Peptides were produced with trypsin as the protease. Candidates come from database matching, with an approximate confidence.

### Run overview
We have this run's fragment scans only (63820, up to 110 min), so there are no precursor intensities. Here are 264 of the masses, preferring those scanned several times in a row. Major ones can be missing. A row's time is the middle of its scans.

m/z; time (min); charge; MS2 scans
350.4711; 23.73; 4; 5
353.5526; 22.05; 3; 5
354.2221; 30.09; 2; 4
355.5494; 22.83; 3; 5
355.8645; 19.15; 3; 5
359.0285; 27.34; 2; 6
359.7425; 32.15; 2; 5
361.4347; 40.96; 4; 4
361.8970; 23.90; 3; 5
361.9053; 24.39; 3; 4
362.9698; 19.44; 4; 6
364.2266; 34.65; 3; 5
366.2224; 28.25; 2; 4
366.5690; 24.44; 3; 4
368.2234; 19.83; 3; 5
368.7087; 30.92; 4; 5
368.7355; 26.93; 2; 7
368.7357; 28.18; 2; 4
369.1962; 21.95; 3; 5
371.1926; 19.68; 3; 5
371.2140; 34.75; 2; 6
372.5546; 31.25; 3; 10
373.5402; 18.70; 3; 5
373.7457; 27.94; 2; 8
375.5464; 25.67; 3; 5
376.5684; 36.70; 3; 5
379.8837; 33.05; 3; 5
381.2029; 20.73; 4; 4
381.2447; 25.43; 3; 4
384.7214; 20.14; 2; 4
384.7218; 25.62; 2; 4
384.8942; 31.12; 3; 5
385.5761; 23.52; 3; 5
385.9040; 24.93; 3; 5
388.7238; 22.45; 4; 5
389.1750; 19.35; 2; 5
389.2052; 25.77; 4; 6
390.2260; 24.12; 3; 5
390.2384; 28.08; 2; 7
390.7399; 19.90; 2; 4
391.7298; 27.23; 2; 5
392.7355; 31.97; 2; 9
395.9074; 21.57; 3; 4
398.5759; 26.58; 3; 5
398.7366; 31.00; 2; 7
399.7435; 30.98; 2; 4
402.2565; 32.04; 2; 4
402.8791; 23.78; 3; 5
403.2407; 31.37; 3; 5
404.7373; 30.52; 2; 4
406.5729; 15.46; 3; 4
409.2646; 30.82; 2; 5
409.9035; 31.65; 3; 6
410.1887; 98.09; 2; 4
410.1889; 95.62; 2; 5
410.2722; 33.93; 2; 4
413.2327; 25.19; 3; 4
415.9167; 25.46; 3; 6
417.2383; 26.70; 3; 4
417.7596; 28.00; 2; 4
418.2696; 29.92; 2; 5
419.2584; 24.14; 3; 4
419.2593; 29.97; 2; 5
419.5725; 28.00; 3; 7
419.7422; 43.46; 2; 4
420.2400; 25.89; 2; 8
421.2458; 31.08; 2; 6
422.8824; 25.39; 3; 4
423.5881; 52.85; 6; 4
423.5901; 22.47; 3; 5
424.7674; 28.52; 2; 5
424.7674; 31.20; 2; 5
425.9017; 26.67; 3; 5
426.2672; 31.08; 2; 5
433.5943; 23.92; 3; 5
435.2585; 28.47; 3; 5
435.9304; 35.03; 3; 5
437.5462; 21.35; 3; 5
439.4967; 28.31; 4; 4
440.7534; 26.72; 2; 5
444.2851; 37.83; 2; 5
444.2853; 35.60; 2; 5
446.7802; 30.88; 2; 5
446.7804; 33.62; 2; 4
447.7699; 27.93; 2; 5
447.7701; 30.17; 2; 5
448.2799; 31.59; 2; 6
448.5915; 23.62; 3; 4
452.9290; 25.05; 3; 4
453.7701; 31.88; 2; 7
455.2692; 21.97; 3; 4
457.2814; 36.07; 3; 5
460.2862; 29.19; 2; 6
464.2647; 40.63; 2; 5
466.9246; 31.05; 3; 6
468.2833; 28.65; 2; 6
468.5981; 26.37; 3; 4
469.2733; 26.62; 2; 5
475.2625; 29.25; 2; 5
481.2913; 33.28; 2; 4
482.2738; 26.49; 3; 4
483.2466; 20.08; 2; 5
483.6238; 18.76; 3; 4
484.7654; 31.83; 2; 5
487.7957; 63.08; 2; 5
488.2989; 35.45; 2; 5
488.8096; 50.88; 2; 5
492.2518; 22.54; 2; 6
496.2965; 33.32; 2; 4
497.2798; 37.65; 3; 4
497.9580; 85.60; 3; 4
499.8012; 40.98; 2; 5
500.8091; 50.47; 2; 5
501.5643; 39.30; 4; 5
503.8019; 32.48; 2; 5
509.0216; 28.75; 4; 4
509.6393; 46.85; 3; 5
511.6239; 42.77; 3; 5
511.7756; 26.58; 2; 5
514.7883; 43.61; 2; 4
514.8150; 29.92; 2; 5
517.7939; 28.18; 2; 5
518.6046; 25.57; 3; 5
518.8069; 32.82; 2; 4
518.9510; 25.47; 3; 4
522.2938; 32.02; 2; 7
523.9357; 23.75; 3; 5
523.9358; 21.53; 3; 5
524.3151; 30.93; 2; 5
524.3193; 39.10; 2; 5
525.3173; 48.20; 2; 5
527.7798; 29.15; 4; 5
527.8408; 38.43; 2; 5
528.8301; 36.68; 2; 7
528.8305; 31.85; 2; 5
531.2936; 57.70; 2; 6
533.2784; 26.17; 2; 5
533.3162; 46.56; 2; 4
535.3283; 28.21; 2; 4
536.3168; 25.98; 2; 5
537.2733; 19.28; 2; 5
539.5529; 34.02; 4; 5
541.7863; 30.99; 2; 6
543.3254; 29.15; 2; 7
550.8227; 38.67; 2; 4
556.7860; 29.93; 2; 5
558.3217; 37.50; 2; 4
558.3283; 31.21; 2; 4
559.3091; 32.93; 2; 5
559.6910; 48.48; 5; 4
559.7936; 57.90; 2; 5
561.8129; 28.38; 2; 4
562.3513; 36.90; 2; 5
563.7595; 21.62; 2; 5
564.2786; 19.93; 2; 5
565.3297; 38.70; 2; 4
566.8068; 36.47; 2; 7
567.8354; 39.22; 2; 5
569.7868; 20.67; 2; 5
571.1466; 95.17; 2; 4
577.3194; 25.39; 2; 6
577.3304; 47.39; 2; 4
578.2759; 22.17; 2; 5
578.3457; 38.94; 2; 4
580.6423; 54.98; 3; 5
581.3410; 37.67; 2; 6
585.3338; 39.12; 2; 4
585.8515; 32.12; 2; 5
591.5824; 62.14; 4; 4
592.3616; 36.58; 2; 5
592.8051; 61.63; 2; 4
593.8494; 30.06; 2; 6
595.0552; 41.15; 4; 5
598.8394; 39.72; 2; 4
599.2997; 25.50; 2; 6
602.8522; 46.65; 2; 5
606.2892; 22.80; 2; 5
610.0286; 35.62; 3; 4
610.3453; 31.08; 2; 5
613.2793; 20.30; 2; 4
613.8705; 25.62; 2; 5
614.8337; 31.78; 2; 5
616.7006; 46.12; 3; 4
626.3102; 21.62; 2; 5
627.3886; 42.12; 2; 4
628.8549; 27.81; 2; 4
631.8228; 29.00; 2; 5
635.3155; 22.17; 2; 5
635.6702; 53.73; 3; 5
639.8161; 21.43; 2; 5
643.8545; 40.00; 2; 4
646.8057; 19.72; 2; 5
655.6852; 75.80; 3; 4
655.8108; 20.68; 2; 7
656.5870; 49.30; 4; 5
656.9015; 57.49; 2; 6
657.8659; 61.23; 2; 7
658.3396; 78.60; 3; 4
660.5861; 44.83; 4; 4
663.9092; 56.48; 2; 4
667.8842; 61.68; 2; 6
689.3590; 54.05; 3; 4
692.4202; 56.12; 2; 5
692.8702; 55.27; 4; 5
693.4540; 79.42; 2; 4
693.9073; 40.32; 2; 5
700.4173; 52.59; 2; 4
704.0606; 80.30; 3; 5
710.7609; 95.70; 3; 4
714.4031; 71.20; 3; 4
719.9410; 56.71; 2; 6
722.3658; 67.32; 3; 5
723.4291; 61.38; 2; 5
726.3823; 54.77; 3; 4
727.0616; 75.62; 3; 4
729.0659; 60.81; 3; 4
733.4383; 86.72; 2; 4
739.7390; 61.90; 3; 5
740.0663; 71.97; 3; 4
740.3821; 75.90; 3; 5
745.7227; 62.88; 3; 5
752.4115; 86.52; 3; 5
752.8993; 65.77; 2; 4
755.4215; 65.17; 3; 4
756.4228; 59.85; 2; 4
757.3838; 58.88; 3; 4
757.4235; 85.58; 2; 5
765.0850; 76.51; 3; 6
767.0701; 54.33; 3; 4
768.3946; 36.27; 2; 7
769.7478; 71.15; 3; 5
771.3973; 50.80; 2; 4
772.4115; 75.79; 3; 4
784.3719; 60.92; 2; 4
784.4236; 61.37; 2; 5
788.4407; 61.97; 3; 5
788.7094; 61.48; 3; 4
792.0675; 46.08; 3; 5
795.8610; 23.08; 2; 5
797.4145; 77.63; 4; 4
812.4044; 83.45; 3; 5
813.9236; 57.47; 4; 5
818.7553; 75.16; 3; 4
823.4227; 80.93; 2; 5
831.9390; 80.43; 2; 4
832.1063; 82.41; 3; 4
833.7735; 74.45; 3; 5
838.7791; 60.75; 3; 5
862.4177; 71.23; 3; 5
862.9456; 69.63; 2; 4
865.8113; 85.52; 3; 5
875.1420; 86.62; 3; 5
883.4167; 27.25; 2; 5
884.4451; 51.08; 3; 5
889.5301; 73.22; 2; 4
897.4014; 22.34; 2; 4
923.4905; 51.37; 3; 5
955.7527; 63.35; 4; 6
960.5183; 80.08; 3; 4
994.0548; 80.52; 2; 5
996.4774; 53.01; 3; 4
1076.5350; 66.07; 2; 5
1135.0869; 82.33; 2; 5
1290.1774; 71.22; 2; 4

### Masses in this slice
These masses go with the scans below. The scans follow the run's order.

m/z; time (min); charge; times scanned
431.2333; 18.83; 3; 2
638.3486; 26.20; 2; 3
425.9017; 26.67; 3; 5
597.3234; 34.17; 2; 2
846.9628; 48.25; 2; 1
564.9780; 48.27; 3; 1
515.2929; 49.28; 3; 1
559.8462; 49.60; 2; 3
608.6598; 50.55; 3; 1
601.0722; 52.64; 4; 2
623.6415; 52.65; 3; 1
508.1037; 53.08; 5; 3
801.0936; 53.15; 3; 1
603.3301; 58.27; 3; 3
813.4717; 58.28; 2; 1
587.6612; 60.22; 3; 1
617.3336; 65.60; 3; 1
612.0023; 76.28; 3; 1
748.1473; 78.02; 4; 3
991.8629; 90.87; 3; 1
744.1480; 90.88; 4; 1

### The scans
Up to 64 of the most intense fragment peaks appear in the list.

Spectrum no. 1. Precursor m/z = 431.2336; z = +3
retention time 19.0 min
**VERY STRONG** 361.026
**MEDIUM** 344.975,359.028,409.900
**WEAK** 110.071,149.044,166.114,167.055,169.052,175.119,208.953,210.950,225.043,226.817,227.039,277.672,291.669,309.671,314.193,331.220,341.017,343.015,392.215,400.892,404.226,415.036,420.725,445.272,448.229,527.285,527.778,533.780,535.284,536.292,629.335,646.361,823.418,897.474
Matched peaks: 409.900 = parent-CH4SO+++, 175.119 = y1, 166.114 = y2++, 445.272 = b2-CH4SO, 331.220 = y2, 629.335 = y5-NH3, 420.725 = y7++, 110.071 = immonium H, 314.193 = y2-NH3, 392.215 = y6++, 897.474 = b6-CH4SO, 823.418 = y7-NH3, 646.361 = y5
Possible sequences:
  (+304.21)-M(+15.99)GHSIDRR | 90%

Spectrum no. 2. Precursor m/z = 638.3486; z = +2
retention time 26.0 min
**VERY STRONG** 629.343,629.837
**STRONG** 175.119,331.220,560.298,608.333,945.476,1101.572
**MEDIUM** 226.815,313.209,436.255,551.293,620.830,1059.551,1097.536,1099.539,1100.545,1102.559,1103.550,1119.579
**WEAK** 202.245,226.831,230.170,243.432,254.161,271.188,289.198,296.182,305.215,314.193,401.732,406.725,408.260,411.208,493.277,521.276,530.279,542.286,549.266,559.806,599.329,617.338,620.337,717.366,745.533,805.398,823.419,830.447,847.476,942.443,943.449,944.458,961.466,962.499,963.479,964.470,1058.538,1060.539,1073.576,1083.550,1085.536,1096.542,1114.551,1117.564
Matched peaks: 629.343 = parent-H2O++, 629.837 = parent-NH3++, 175.119 = y1, 331.220 = y2, 945.476 = b6, 1101.572 = b7, 551.293 = b7++, 436.255 = b1, 313.209 = y2-H2O, 314.193 = y2-NH3, 717.366 = b4, 1073.576 = a7, 493.277 = b2, 830.447 = b5, 408.260 = a1, 305.215 = intact tag, 542.286 = b7-H2O++, 823.419 = y7-NH3, 406.725 = b5-H2O++
Possible sequences:
  (+304.21)-MGHSIDRR | 95%

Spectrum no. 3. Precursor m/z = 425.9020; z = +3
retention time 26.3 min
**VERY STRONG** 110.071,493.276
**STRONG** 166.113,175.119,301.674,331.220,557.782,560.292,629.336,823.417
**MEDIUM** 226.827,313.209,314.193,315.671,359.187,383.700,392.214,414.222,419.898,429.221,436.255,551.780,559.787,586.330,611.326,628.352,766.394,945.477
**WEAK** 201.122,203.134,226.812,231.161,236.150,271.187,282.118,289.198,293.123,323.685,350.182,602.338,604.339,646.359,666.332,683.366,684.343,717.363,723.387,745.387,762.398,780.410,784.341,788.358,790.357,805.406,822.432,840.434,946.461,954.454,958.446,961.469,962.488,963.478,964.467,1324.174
The same neutral mass as scan 2, in a different charge state and at about the same time. Shared peaks include scan 2's b1, b2, b4, b6, y1 and y2.
Matched peaks: 493.276 = b2, 110.071 = immonium H, 175.119 = y1, 166.113 = y2++, 331.220 = y2, 629.336 = y5-NH3, 823.417 = y7-NH3, 314.193 = y2-NH3, 315.671 = b3++, 419.898 = parent-H2O+++, 436.255 = b1, 359.187 = b4++, 945.477 = b6, 628.352 = y5-H2O, 383.700 = y6-NH3++, 429.221 = y3-NH3, 313.209 = y2-H2O, 766.394 = y6-NH3, 392.214 = y6++, 646.359 = y5, 350.182 = b4-H2O++, 323.685 = y5++, 822.432 = y7-H2O, 602.338 = a3, 201.122 = int. SI, 717.363 = b4, 282.118 = int. GHS
Possible sequences:
  (+304.21)-MGHSIDRR | 99%

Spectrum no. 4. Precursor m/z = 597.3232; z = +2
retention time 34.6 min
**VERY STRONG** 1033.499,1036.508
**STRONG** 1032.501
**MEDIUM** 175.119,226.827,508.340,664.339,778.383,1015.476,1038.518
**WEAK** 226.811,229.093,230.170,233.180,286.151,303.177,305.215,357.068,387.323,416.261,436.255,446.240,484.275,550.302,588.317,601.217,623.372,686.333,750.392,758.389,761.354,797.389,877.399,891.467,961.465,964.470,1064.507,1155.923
Matched peaks: 778.383 = b4, 664.339 = b3, 175.119 = y1, 588.317 = parent-H2O++, 436.255 = b1, 891.467 = b5, 286.151 = y2-NH3, 305.215 = intact tag, 758.389 = y6, 303.177 = y2, 550.302 = b2, 761.354 = b4-NH3, 416.261 = y3, 750.392 = a4
Possible sequences:
  (+304.21)-MNNNLQR | 99%

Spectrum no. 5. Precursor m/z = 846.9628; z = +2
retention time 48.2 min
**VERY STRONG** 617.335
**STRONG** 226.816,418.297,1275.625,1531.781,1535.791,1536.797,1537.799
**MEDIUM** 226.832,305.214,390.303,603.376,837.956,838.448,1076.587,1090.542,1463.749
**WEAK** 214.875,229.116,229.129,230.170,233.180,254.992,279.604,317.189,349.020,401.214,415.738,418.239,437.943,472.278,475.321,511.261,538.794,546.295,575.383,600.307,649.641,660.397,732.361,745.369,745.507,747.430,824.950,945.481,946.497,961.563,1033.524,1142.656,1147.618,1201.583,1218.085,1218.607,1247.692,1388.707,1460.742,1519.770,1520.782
Matched peaks: 617.335 = y6, 1275.625 = y13, 418.297 = b1, 1076.587 = b8, 390.303 = a1, 1090.542 = y11, 837.956 = parent-H2O++, 838.448 = parent-NH3++, 603.376 = b3, 305.214 = intact tag, 475.321 = b2, 747.430 = b5, 1033.524 = y10, 732.361 = y7, 1218.607 = y12, 660.397 = b4, 946.497 = y9, 961.563 = b7, 575.383 = a3, 546.295 = y5, 1147.618 = b9, 418.239 = y4, 229.129 = y2-NH3, 401.214 = y4-NH3, 600.307 = y6-NH3, 1201.583 = y12-NH3, 229.116 = int. LD, 317.189 = y3
Possible sequences:
  (+304.21)-LGQGSTLDAQTAAR | 99%

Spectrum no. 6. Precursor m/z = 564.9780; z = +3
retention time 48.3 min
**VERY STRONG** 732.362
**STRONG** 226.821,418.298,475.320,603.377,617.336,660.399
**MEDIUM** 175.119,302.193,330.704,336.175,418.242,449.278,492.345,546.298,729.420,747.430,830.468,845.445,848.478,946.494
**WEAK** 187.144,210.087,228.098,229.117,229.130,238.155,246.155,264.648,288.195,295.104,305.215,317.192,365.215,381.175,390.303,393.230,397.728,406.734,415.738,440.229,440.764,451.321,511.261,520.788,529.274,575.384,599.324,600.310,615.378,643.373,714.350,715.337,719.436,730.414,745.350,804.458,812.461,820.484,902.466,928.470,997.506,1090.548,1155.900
The same neutral mass as scan 5, in a different charge state and at about the same time. Recurring here: that scan's b5, y3, y4, y5, y6, y7, y9 and y11.
Matched peaks: 732.362 = y7, 617.336 = y6, 418.298 = b1, 660.399 = b4, 475.320 = b2, 603.377 = b3, 845.445 = y8, 418.242 = y4, 546.298 = y5, 830.468 = b6-H2O, 946.494 = y9, 747.430 = b5, 729.420 = b5-H2O, 848.478 = b6, 175.119 = y1, 390.303 = a1, 643.373 = b4-NH3, 317.192 = y3, 714.350 = y7-H2O, 575.384 = a3, 719.436 = a5, 305.215 = intact tag, 715.337 = y7-NH3, 529.274 = y5-NH3, 246.155 = y2, 1090.548 = y11, 820.484 = a6, 599.324 = y6-H2O, 600.310 = y6-NH3, 229.117 = int. LD, 229.130 = y2-NH3, 264.648 = y5-H2O++
Possible sequences:
  (+304.21)-LGQGSTLDAQTAAR | 99%

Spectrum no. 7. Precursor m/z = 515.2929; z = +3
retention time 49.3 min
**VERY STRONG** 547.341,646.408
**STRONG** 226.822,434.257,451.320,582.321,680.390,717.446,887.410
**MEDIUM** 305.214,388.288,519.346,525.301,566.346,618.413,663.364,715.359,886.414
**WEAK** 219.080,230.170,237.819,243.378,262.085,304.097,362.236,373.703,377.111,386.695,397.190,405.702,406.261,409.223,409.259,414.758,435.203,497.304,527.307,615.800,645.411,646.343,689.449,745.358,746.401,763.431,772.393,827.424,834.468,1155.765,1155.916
Matched peaks: 547.341 = b2, 646.408 = b3, 451.320 = y1, 717.446 = b4, 434.257 = b1, 680.390 = y3, 566.346 = y2, 305.214 = intact tag, 618.413 = a3, 663.364 = y3-NH3, 519.346 = a2, 262.085 = int. M(+15.99)N, 377.111 = int. M(+15.99)ND, 406.261 = a1, 405.702 = y4-NH3++, 827.424 = y4, 689.449 = a4, 763.431 = y4-CH4SO, 219.080 = int. AM(+15.99), 834.468 = y5-CH4SO
Possible sequences:
  (+304.21)-ELVAM(+15.99)NDK(+304.21) | 99%

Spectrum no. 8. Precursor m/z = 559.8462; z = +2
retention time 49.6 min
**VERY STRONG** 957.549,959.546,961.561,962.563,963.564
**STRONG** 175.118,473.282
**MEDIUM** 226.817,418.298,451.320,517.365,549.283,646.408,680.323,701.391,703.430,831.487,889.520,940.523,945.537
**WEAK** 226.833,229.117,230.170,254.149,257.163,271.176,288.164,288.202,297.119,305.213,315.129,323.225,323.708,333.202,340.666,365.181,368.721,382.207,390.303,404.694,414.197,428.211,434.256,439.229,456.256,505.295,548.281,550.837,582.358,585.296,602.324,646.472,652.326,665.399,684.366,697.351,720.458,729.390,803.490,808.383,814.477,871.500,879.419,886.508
Matched peaks: 473.282 = y4, 175.118 = y1, 831.487 = b5, 418.298 = b1, 646.408 = b3, 701.391 = y6, 517.365 = b2, 703.430 = b4, 271.176 = y2-NH3, 305.213 = intact tag, 390.303 = a1, 602.324 = y5, 803.490 = a5, 456.256 = y4-NH3, 414.197 = int. VEGQ, 297.119 = int. EGQ-H2O, 315.129 = int. EGQ, 288.202 = y2, 684.366 = y6-NH3, 550.837 = parent-H2O++, 585.296 = y5-NH3, 428.211 = int. EGQI
Possible sequences:
  (+304.21)-IVEGQIR | 99%

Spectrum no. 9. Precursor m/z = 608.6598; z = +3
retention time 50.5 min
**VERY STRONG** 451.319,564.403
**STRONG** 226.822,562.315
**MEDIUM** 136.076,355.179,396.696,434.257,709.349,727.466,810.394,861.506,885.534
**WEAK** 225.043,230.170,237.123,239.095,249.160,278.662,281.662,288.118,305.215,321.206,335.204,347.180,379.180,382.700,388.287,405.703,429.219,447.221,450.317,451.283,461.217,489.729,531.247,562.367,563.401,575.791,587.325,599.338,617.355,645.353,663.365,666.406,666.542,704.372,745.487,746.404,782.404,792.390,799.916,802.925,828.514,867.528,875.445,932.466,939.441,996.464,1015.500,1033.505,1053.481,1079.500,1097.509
Matched peaks: 451.319 = y1, 564.403 = y2, 562.315 = b2, 709.349 = b3, 136.076 = immonium Y, 727.466 = y3, 434.257 = b1, 885.534 = y5, 810.394 = b4, 1079.500 = b7-H2O, 587.325 = parent-CH4SO+++, 939.441 = b5, 305.215 = intact tag, 645.353 = b3-CH4SO, 746.404 = b4-CH4SO, 875.445 = b5-CH4SO, 1097.509 = b7, 828.514 = y4, 792.390 = b4-H2O, 288.118 = int. TEG, 867.528 = y5-H2O, 996.464 = b6, 932.466 = b6-CH4SO, 782.404 = a4, 1033.505 = b7-CH4SO
Possible sequences:
  (+304.21)-EQM(+15.99)TEGTYLK(+304.21) | 99%

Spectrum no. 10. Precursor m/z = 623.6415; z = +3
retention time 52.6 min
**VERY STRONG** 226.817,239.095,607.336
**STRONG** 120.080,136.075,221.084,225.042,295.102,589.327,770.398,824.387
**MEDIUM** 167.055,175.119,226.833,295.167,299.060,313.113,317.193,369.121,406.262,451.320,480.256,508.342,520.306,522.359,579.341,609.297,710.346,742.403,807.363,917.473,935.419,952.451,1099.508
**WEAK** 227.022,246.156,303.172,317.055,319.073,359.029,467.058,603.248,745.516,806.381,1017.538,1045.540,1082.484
Matched peaks: 607.336 = b3, 770.398 = b4, 136.075 = immonium Y, 120.080 = immonium F, 824.387 = y7, 589.327 = b3-H2O, 480.256 = y4, 742.403 = a4, 710.346 = y6, 609.297 = y5, 520.306 = b2, 935.419 = y8-NH3, 952.451 = y8, 175.119 = y1, 406.262 = b1, 579.341 = a3, 807.363 = y7-NH3, 317.193 = y3, 1099.508 = y9, 917.473 = b5, 246.156 = y2, 806.381 = y7-H2O, 1082.484 = y9-NH3
Possible sequences:
  (+304.21)-TNSYFQNTEYAAR | 99%

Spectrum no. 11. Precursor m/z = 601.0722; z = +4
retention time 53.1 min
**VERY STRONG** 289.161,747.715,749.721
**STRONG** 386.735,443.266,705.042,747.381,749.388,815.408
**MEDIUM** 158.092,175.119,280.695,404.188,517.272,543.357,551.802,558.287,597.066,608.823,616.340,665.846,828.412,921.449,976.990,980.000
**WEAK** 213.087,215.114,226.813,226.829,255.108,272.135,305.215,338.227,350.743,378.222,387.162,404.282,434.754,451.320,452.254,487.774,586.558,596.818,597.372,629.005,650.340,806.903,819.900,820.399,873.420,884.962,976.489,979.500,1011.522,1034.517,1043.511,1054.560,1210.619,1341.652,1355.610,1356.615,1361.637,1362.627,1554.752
Matched peaks: 289.161 = y3, 386.735 = b4++, 815.408 = y15++, 443.266 = y8++, 705.042 = b16+++, 517.272 = y5, 921.449 = y17++, 616.340 = y6, 543.357 = b2-NH3, 175.119 = y1, 280.695 = b2++, 558.287 = b12+++, 404.188 = y4, 828.412 = b12-NH3++, 608.823 = b8++, 665.846 = b9++, 551.802 = b7++, 158.092 = y1-NH3, 597.066 = parent-NH3++++ isotope, 650.340 = y12++, 487.774 = b6++, 404.282 = b1, 629.005 = b14+++, 596.818 = parent-NH3++++, 272.135 = y3-NH3, 213.087 = int. PD, 387.162 = y4-NH3, 434.754 = y8-NH3++, 215.114 = y2-NH3, 884.962 = b13-NH3++, 806.903 = y15-NH3++, 452.254 = b5++, 1054.560 = y10-NH3, 305.215 = intact tag, 378.222 = b4-NH3++
Possible sequences:
  (+304.21)-VRPDMAQNNADRLVIDGGR | 99%

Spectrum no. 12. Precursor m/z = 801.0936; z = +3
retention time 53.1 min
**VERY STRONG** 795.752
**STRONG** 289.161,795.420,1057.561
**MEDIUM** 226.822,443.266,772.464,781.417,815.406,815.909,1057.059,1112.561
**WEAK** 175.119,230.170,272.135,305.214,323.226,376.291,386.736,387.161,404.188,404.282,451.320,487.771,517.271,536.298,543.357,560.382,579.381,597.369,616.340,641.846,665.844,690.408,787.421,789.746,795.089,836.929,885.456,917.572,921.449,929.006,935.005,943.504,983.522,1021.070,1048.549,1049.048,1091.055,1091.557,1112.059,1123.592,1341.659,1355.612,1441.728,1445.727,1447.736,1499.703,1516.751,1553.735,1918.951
Same neutral mass as scan 11, at another charge and at about the same time. The peaks in common include scan 11's y1, y3, y4, y5, y6, y8++, y15++ and y17++.
Matched peaks: 795.752 = parent-NH3+++ isotope, 795.420 = parent-NH3+++, 1057.561 = b16++ isotope, 289.161 = y3, 1057.059 = b16++, 443.266 = y8++, 815.909 = y15++ isotope, 772.464 = b4, 815.406 = y15++, 1049.048 = b16-NH3++ isotope, 795.089 = parent-H2O+++, 1516.751 = b11, 175.119 = y1, 1048.549 = b16-NH3++, 386.736 = b4++, 921.449 = y17++, 836.929 = b12++, 404.282 = b1, 560.382 = b2, 272.135 = y3-NH3, 536.298 = y10++, 983.522 = y9-NH3, 404.188 = y4, 517.271 = y5, 616.340 = y6, 665.844 = b9++, 387.161 = y4-NH3, 305.214 = intact tag, 543.357 = b2-NH3, 376.291 = a1, 487.771 = b6++
Possible sequences:
  (+304.21)-VRPDMAQNNADRLVIDGGR | 99%

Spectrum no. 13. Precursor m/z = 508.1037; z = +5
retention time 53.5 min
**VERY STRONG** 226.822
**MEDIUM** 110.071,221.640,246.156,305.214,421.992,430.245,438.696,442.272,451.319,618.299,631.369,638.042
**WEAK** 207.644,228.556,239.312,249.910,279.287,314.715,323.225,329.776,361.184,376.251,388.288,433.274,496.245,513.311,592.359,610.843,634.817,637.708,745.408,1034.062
Matched peaks: nothing assigned
Possible sequences: not identified

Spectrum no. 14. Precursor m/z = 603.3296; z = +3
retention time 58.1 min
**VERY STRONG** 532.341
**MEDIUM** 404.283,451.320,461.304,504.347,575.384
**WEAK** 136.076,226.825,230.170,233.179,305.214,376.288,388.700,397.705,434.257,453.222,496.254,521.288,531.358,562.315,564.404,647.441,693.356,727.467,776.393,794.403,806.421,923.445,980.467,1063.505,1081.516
Against scan 9, the neutral mass is about 15.99 Da lighter. Recurring here: scan 9's b1, b2, y1, y2 and y3. Shifted by that mass: that scan's b3 to 693.356, b4 to 794.403, b5 to 923.445, b6 to 980.467, b7 to 1081.516.
Matched peaks: 451.320 = y1, 564.404 = y2, 562.315 = b2, 693.356 = b3, 136.076 = immonium Y, 305.214 = intact tag, 794.403 = b4, 1063.505 = b7-H2O, 727.467 = y3, 434.257 = b1, 923.445 = b5, 980.467 = b6, 776.393 = b4-H2O, 1081.516 = b7
Possible sequences:
  (+304.21)-EQMTEGTYLK(+304.21) | 99%

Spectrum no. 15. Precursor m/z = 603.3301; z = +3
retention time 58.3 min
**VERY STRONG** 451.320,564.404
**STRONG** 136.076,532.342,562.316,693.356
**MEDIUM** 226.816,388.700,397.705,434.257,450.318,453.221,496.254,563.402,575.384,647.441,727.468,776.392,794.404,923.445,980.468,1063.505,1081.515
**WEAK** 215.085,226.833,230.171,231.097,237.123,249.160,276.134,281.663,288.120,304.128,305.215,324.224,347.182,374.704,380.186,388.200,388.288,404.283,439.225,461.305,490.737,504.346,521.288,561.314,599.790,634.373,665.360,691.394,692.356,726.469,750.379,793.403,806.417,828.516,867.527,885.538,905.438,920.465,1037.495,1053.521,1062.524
Same precursor as scan 14 and at about the same time. Shared peaks include that scan's b3, b4, b5, b6, b7, y1, y2 and y3.
Matched peaks: 451.320 = y1, 564.404 = y2, 562.316 = b2, 693.356 = b3, 136.076 = immonium Y, 794.404 = b4, 1063.505 = b7-H2O, 727.468 = y3, 434.257 = b1, 923.445 = b5, 776.392 = b4-H2O, 980.468 = b6, 1081.515 = b7, 885.538 = y5, 231.097 = int. TE, 665.360 = a3, 305.215 = intact tag, 288.120 = int. TEG, 1053.521 = a7, 867.527 = y5-H2O, 905.438 = b5-H2O, 828.516 = y4
Possible sequences:
  (+304.21)-EQMTEGTYLK(+304.21) | 99%
Apparently also in the isolation window: (+304.21)-TDLGDNAAVPVK(+304.21), charge 3, m/z 603.35; its peaks: 521.288 = b2, 634.373 = b3, 647.441 = y3, 691.394 = b4, 806.417 = b5, 920.465 = b6

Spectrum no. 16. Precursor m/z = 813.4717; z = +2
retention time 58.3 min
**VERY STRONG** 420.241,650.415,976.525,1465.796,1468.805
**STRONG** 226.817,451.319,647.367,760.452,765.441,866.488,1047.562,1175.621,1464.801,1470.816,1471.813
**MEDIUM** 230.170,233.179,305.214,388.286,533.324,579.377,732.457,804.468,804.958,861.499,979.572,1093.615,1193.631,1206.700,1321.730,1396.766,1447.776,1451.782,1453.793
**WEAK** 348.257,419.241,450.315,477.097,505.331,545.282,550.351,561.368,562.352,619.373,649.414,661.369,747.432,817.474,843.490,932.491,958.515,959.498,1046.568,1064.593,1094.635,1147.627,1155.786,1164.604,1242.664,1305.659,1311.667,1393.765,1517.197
Matched peaks: 650.415 = y3, 976.525 = b6, 420.241 = b1, 451.319 = y1, 647.367 = b3, 866.488 = y5, 760.452 = b4, 765.441 = y4, 1175.621 = b8, 1047.562 = b7, 804.958 = parent-NH3++, 1206.700 = y8, 533.324 = b2, 861.499 = b5, 579.377 = y2, 305.214 = intact tag, 1093.615 = y7, 979.572 = y6, 804.468 = parent-H2O++, 732.457 = a4, 562.352 = y2-NH3, 1147.627 = a8, 619.373 = a3, 843.490 = b5-H2O, 505.331 = a2, 958.515 = b6-H2O, 561.368 = y2-H2O, 959.498 = b6-NH3, 747.432 = y4-H2O
Possible sequences:
  (+304.21)-DLNLTDAQK(+304.21) | 99%

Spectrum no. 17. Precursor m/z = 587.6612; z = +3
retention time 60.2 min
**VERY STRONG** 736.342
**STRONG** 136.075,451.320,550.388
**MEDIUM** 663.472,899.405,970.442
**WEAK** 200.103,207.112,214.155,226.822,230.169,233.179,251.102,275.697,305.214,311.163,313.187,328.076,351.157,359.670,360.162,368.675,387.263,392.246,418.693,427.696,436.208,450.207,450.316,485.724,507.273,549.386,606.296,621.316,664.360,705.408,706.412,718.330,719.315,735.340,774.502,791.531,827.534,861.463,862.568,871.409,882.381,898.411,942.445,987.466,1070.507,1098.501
Matched peaks: 736.342 = b4, 550.388 = y2, 451.320 = y1, 136.075 = immonium Y, 899.405 = b5, 970.442 = b6, 663.472 = y3, 1098.501 = b7, 621.316 = b3, 507.273 = b2, 200.103 = int. AQ, 392.246 = b1, 871.409 = a5, 774.502 = y4-NH3, 305.214 = intact tag, 791.531 = y4, 942.445 = a6, 718.330 = b4-H2O, 719.315 = b4-NH3, 862.568 = y5, 882.381 = b5-NH3, 1070.507 = a7, 275.697 = y2++, 313.187 = int. AQL
Possible sequences:
  (+304.21)-SDNDYAQLVK(+304.21) | 99%

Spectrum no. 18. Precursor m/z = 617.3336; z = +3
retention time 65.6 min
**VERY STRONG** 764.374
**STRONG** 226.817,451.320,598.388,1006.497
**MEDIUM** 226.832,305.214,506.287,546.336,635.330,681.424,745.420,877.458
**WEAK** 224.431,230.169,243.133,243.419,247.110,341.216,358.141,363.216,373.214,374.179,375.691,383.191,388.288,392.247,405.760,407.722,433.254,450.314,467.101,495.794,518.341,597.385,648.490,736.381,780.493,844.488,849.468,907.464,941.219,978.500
Matched peaks: 764.374 = b4, 451.320 = y1, 598.388 = y2, 1006.497 = b6, 877.458 = b5, 635.330 = b3, 681.424 = y3-CH4SO, 745.420 = y3, 506.287 = b2, 305.214 = intact tag, 243.133 = int. EI, 341.216 = y3-CH4SO++, 392.247 = b1, 736.381 = a4, 780.493 = y4-CH4SO, 978.500 = a6, 373.214 = y3++, 844.488 = y4, 247.110 = int. VM(+15.99)
Possible sequences:
  (+304.21)-SNEEIEVM(+15.99)FK(+304.21) | 99%

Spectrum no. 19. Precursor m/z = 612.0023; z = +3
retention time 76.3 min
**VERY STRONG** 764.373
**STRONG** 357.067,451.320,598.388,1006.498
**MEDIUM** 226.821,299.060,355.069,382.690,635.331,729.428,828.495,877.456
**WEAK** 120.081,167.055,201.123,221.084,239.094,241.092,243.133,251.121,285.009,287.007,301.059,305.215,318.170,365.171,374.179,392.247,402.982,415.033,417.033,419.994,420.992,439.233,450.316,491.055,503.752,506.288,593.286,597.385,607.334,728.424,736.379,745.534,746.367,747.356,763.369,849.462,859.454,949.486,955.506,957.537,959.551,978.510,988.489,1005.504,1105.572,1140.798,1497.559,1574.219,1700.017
Against scan 18, this peptide measures about 15.99 Da lighter. The peaks in common include that scan's b1, b2, b3, b4, b5, b6, y1 and y2. Moved by the same mass: that scan's y3 to 729.428, y4 to 828.495.
Matched peaks: 764.373 = b4, 598.388 = y2, 1006.498 = b6, 451.320 = y1, 635.331 = b3, 729.428 = y3, 877.456 = b5, 828.495 = y4, 506.288 = b2, 1105.572 = b7, 736.379 = a4, 120.081 = immonium F, 243.133 = int. EI, 305.215 = intact tag, 392.247 = b1, 978.510 = a6, 849.462 = a5, 607.334 = a3, 988.489 = b6-H2O, 957.537 = y5, 746.367 = b4-H2O, 859.454 = b5-H2O
Possible sequences:
  (+304.21)-SNEEIEVMFK(+304.21) | 99%

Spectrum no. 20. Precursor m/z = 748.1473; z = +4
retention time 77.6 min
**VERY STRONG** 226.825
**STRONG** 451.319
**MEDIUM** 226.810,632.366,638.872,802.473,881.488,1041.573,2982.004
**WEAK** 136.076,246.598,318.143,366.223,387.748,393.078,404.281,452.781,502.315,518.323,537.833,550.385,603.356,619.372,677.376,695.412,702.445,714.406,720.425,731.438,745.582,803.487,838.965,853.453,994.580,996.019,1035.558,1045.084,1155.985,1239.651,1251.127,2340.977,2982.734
Matched peaks: 451.319 = y1, 802.473 = b5, 632.366 = b3, 881.488 = y5, 550.385 = y2, 731.438 = b4, 518.323 = b2, 994.580 = y6, 136.076 = immonium Y, 318.143 = int. PGY, 714.406 = b4-NH3, 404.281 = b1
Possible sequences:
  (+304.21)-VNNVAPGYIATEM(+15.99)TDVLSEDVK(+304.21) | 90%

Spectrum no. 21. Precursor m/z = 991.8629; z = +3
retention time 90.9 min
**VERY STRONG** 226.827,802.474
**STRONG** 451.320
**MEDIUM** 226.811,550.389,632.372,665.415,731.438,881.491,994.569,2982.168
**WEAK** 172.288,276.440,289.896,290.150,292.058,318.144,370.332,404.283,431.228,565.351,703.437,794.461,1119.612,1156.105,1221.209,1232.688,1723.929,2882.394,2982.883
Compared with scan 20, this peptide measures about 15.99 Da lighter. Shared peaks include that scan's b1, b3, b4, b5, y1, y2, y5 and y6.
Matched peaks: 802.474 = b5, 451.320 = y1, 731.438 = b4, 881.491 = y5, 665.415 = y3, 994.569 = y6, 632.372 = b3, 550.389 = y2, 1119.612 = b8, 431.228 = int. PGYI, 794.461 = y4, 318.144 = int. PGY, 404.283 = b1, 1232.688 = b9, 703.437 = a4
Possible sequences:
  (+304.21)-VNNVAPGYIATEMTDVLSEDVK(+304.21) | 95%

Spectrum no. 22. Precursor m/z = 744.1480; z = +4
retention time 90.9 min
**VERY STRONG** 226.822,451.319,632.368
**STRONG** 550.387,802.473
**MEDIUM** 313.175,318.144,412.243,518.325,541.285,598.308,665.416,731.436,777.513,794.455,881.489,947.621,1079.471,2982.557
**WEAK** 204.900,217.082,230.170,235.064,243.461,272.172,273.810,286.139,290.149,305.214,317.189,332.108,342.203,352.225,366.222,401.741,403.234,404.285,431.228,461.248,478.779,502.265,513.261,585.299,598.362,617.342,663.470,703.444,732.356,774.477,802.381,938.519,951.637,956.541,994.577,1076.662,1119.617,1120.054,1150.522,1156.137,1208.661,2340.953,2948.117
Same neutral mass as scan 21, at another charge and at about the same time. The peaks in common include that scan's b5, b8, y1, y2, y3, y4, y5 and y6.
Matched peaks: 451.319 = y1, 632.368 = b3, 802.473 = b5, 550.387 = y2, 665.416 = y3, 731.436 = b4, 881.489 = y5, 518.325 = b2, 318.144 = int. PGY, 794.455 = y4, 431.228 = int. PGYI, 994.577 = y6, 404.285 = b1, 502.265 = int. PGYIA, 703.444 = a4, 1119.617 = b8, 305.214 = intact tag, 774.477 = a5, 332.108 = int. SED, 1208.661 = y8, 956.541 = b7, 217.082 = int. TD
Possible sequences:
  (+304.21)-VNNVAPGYIATEMTDVLSEDVK(+304.21) | 99%

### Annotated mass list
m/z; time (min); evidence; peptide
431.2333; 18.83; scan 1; (+304.21)-M(+15.99)GHSIDRR
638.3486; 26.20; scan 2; (+304.21)-MGHSIDRR
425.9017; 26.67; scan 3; (+304.21)-MGHSIDRR
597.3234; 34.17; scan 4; (+304.21)-MNNNLQR
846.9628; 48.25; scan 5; (+304.21)-LGQGSTLDAQTAAR
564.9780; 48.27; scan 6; (+304.21)-LGQGSTLDAQTAAR
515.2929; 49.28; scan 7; (+304.21)-ELVAM(+15.99)NDK(+304.21)
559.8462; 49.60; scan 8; (+304.21)-IVEGQIR
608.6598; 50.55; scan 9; (+304.21)-EQM(+15.99)TEGTYLK(+304.21)
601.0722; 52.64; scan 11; (+304.21)-VRPDMAQNNADRLVIDGGR
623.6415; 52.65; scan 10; (+304.21)-TNSYFQNTEYAAR
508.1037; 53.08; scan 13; unknown
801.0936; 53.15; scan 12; (+304.21)-VRPDMAQNNADRLVIDGGR
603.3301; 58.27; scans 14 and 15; (+304.21)-EQMTEGTYLK(+304.21)
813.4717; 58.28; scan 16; (+304.21)-DLNLTDAQK(+304.21)
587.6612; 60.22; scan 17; (+304.21)-SDNDYAQLVK(+304.21)
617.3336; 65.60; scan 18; (+304.21)-SNEEIEVM(+15.99)FK(+304.21)
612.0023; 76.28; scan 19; (+304.21)-SNEEIEVMFK(+304.21)
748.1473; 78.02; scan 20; (+304.21)-VNNVAPGYIATEM(+15.99)TDVLSEDVK(+304.21)
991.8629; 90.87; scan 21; (+304.21)-VNNVAPGYIATEMTDVLSEDVK(+304.21)
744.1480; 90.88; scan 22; (+304.21)-VNNVAPGYIATEMTDVLSEDVK(+304.21)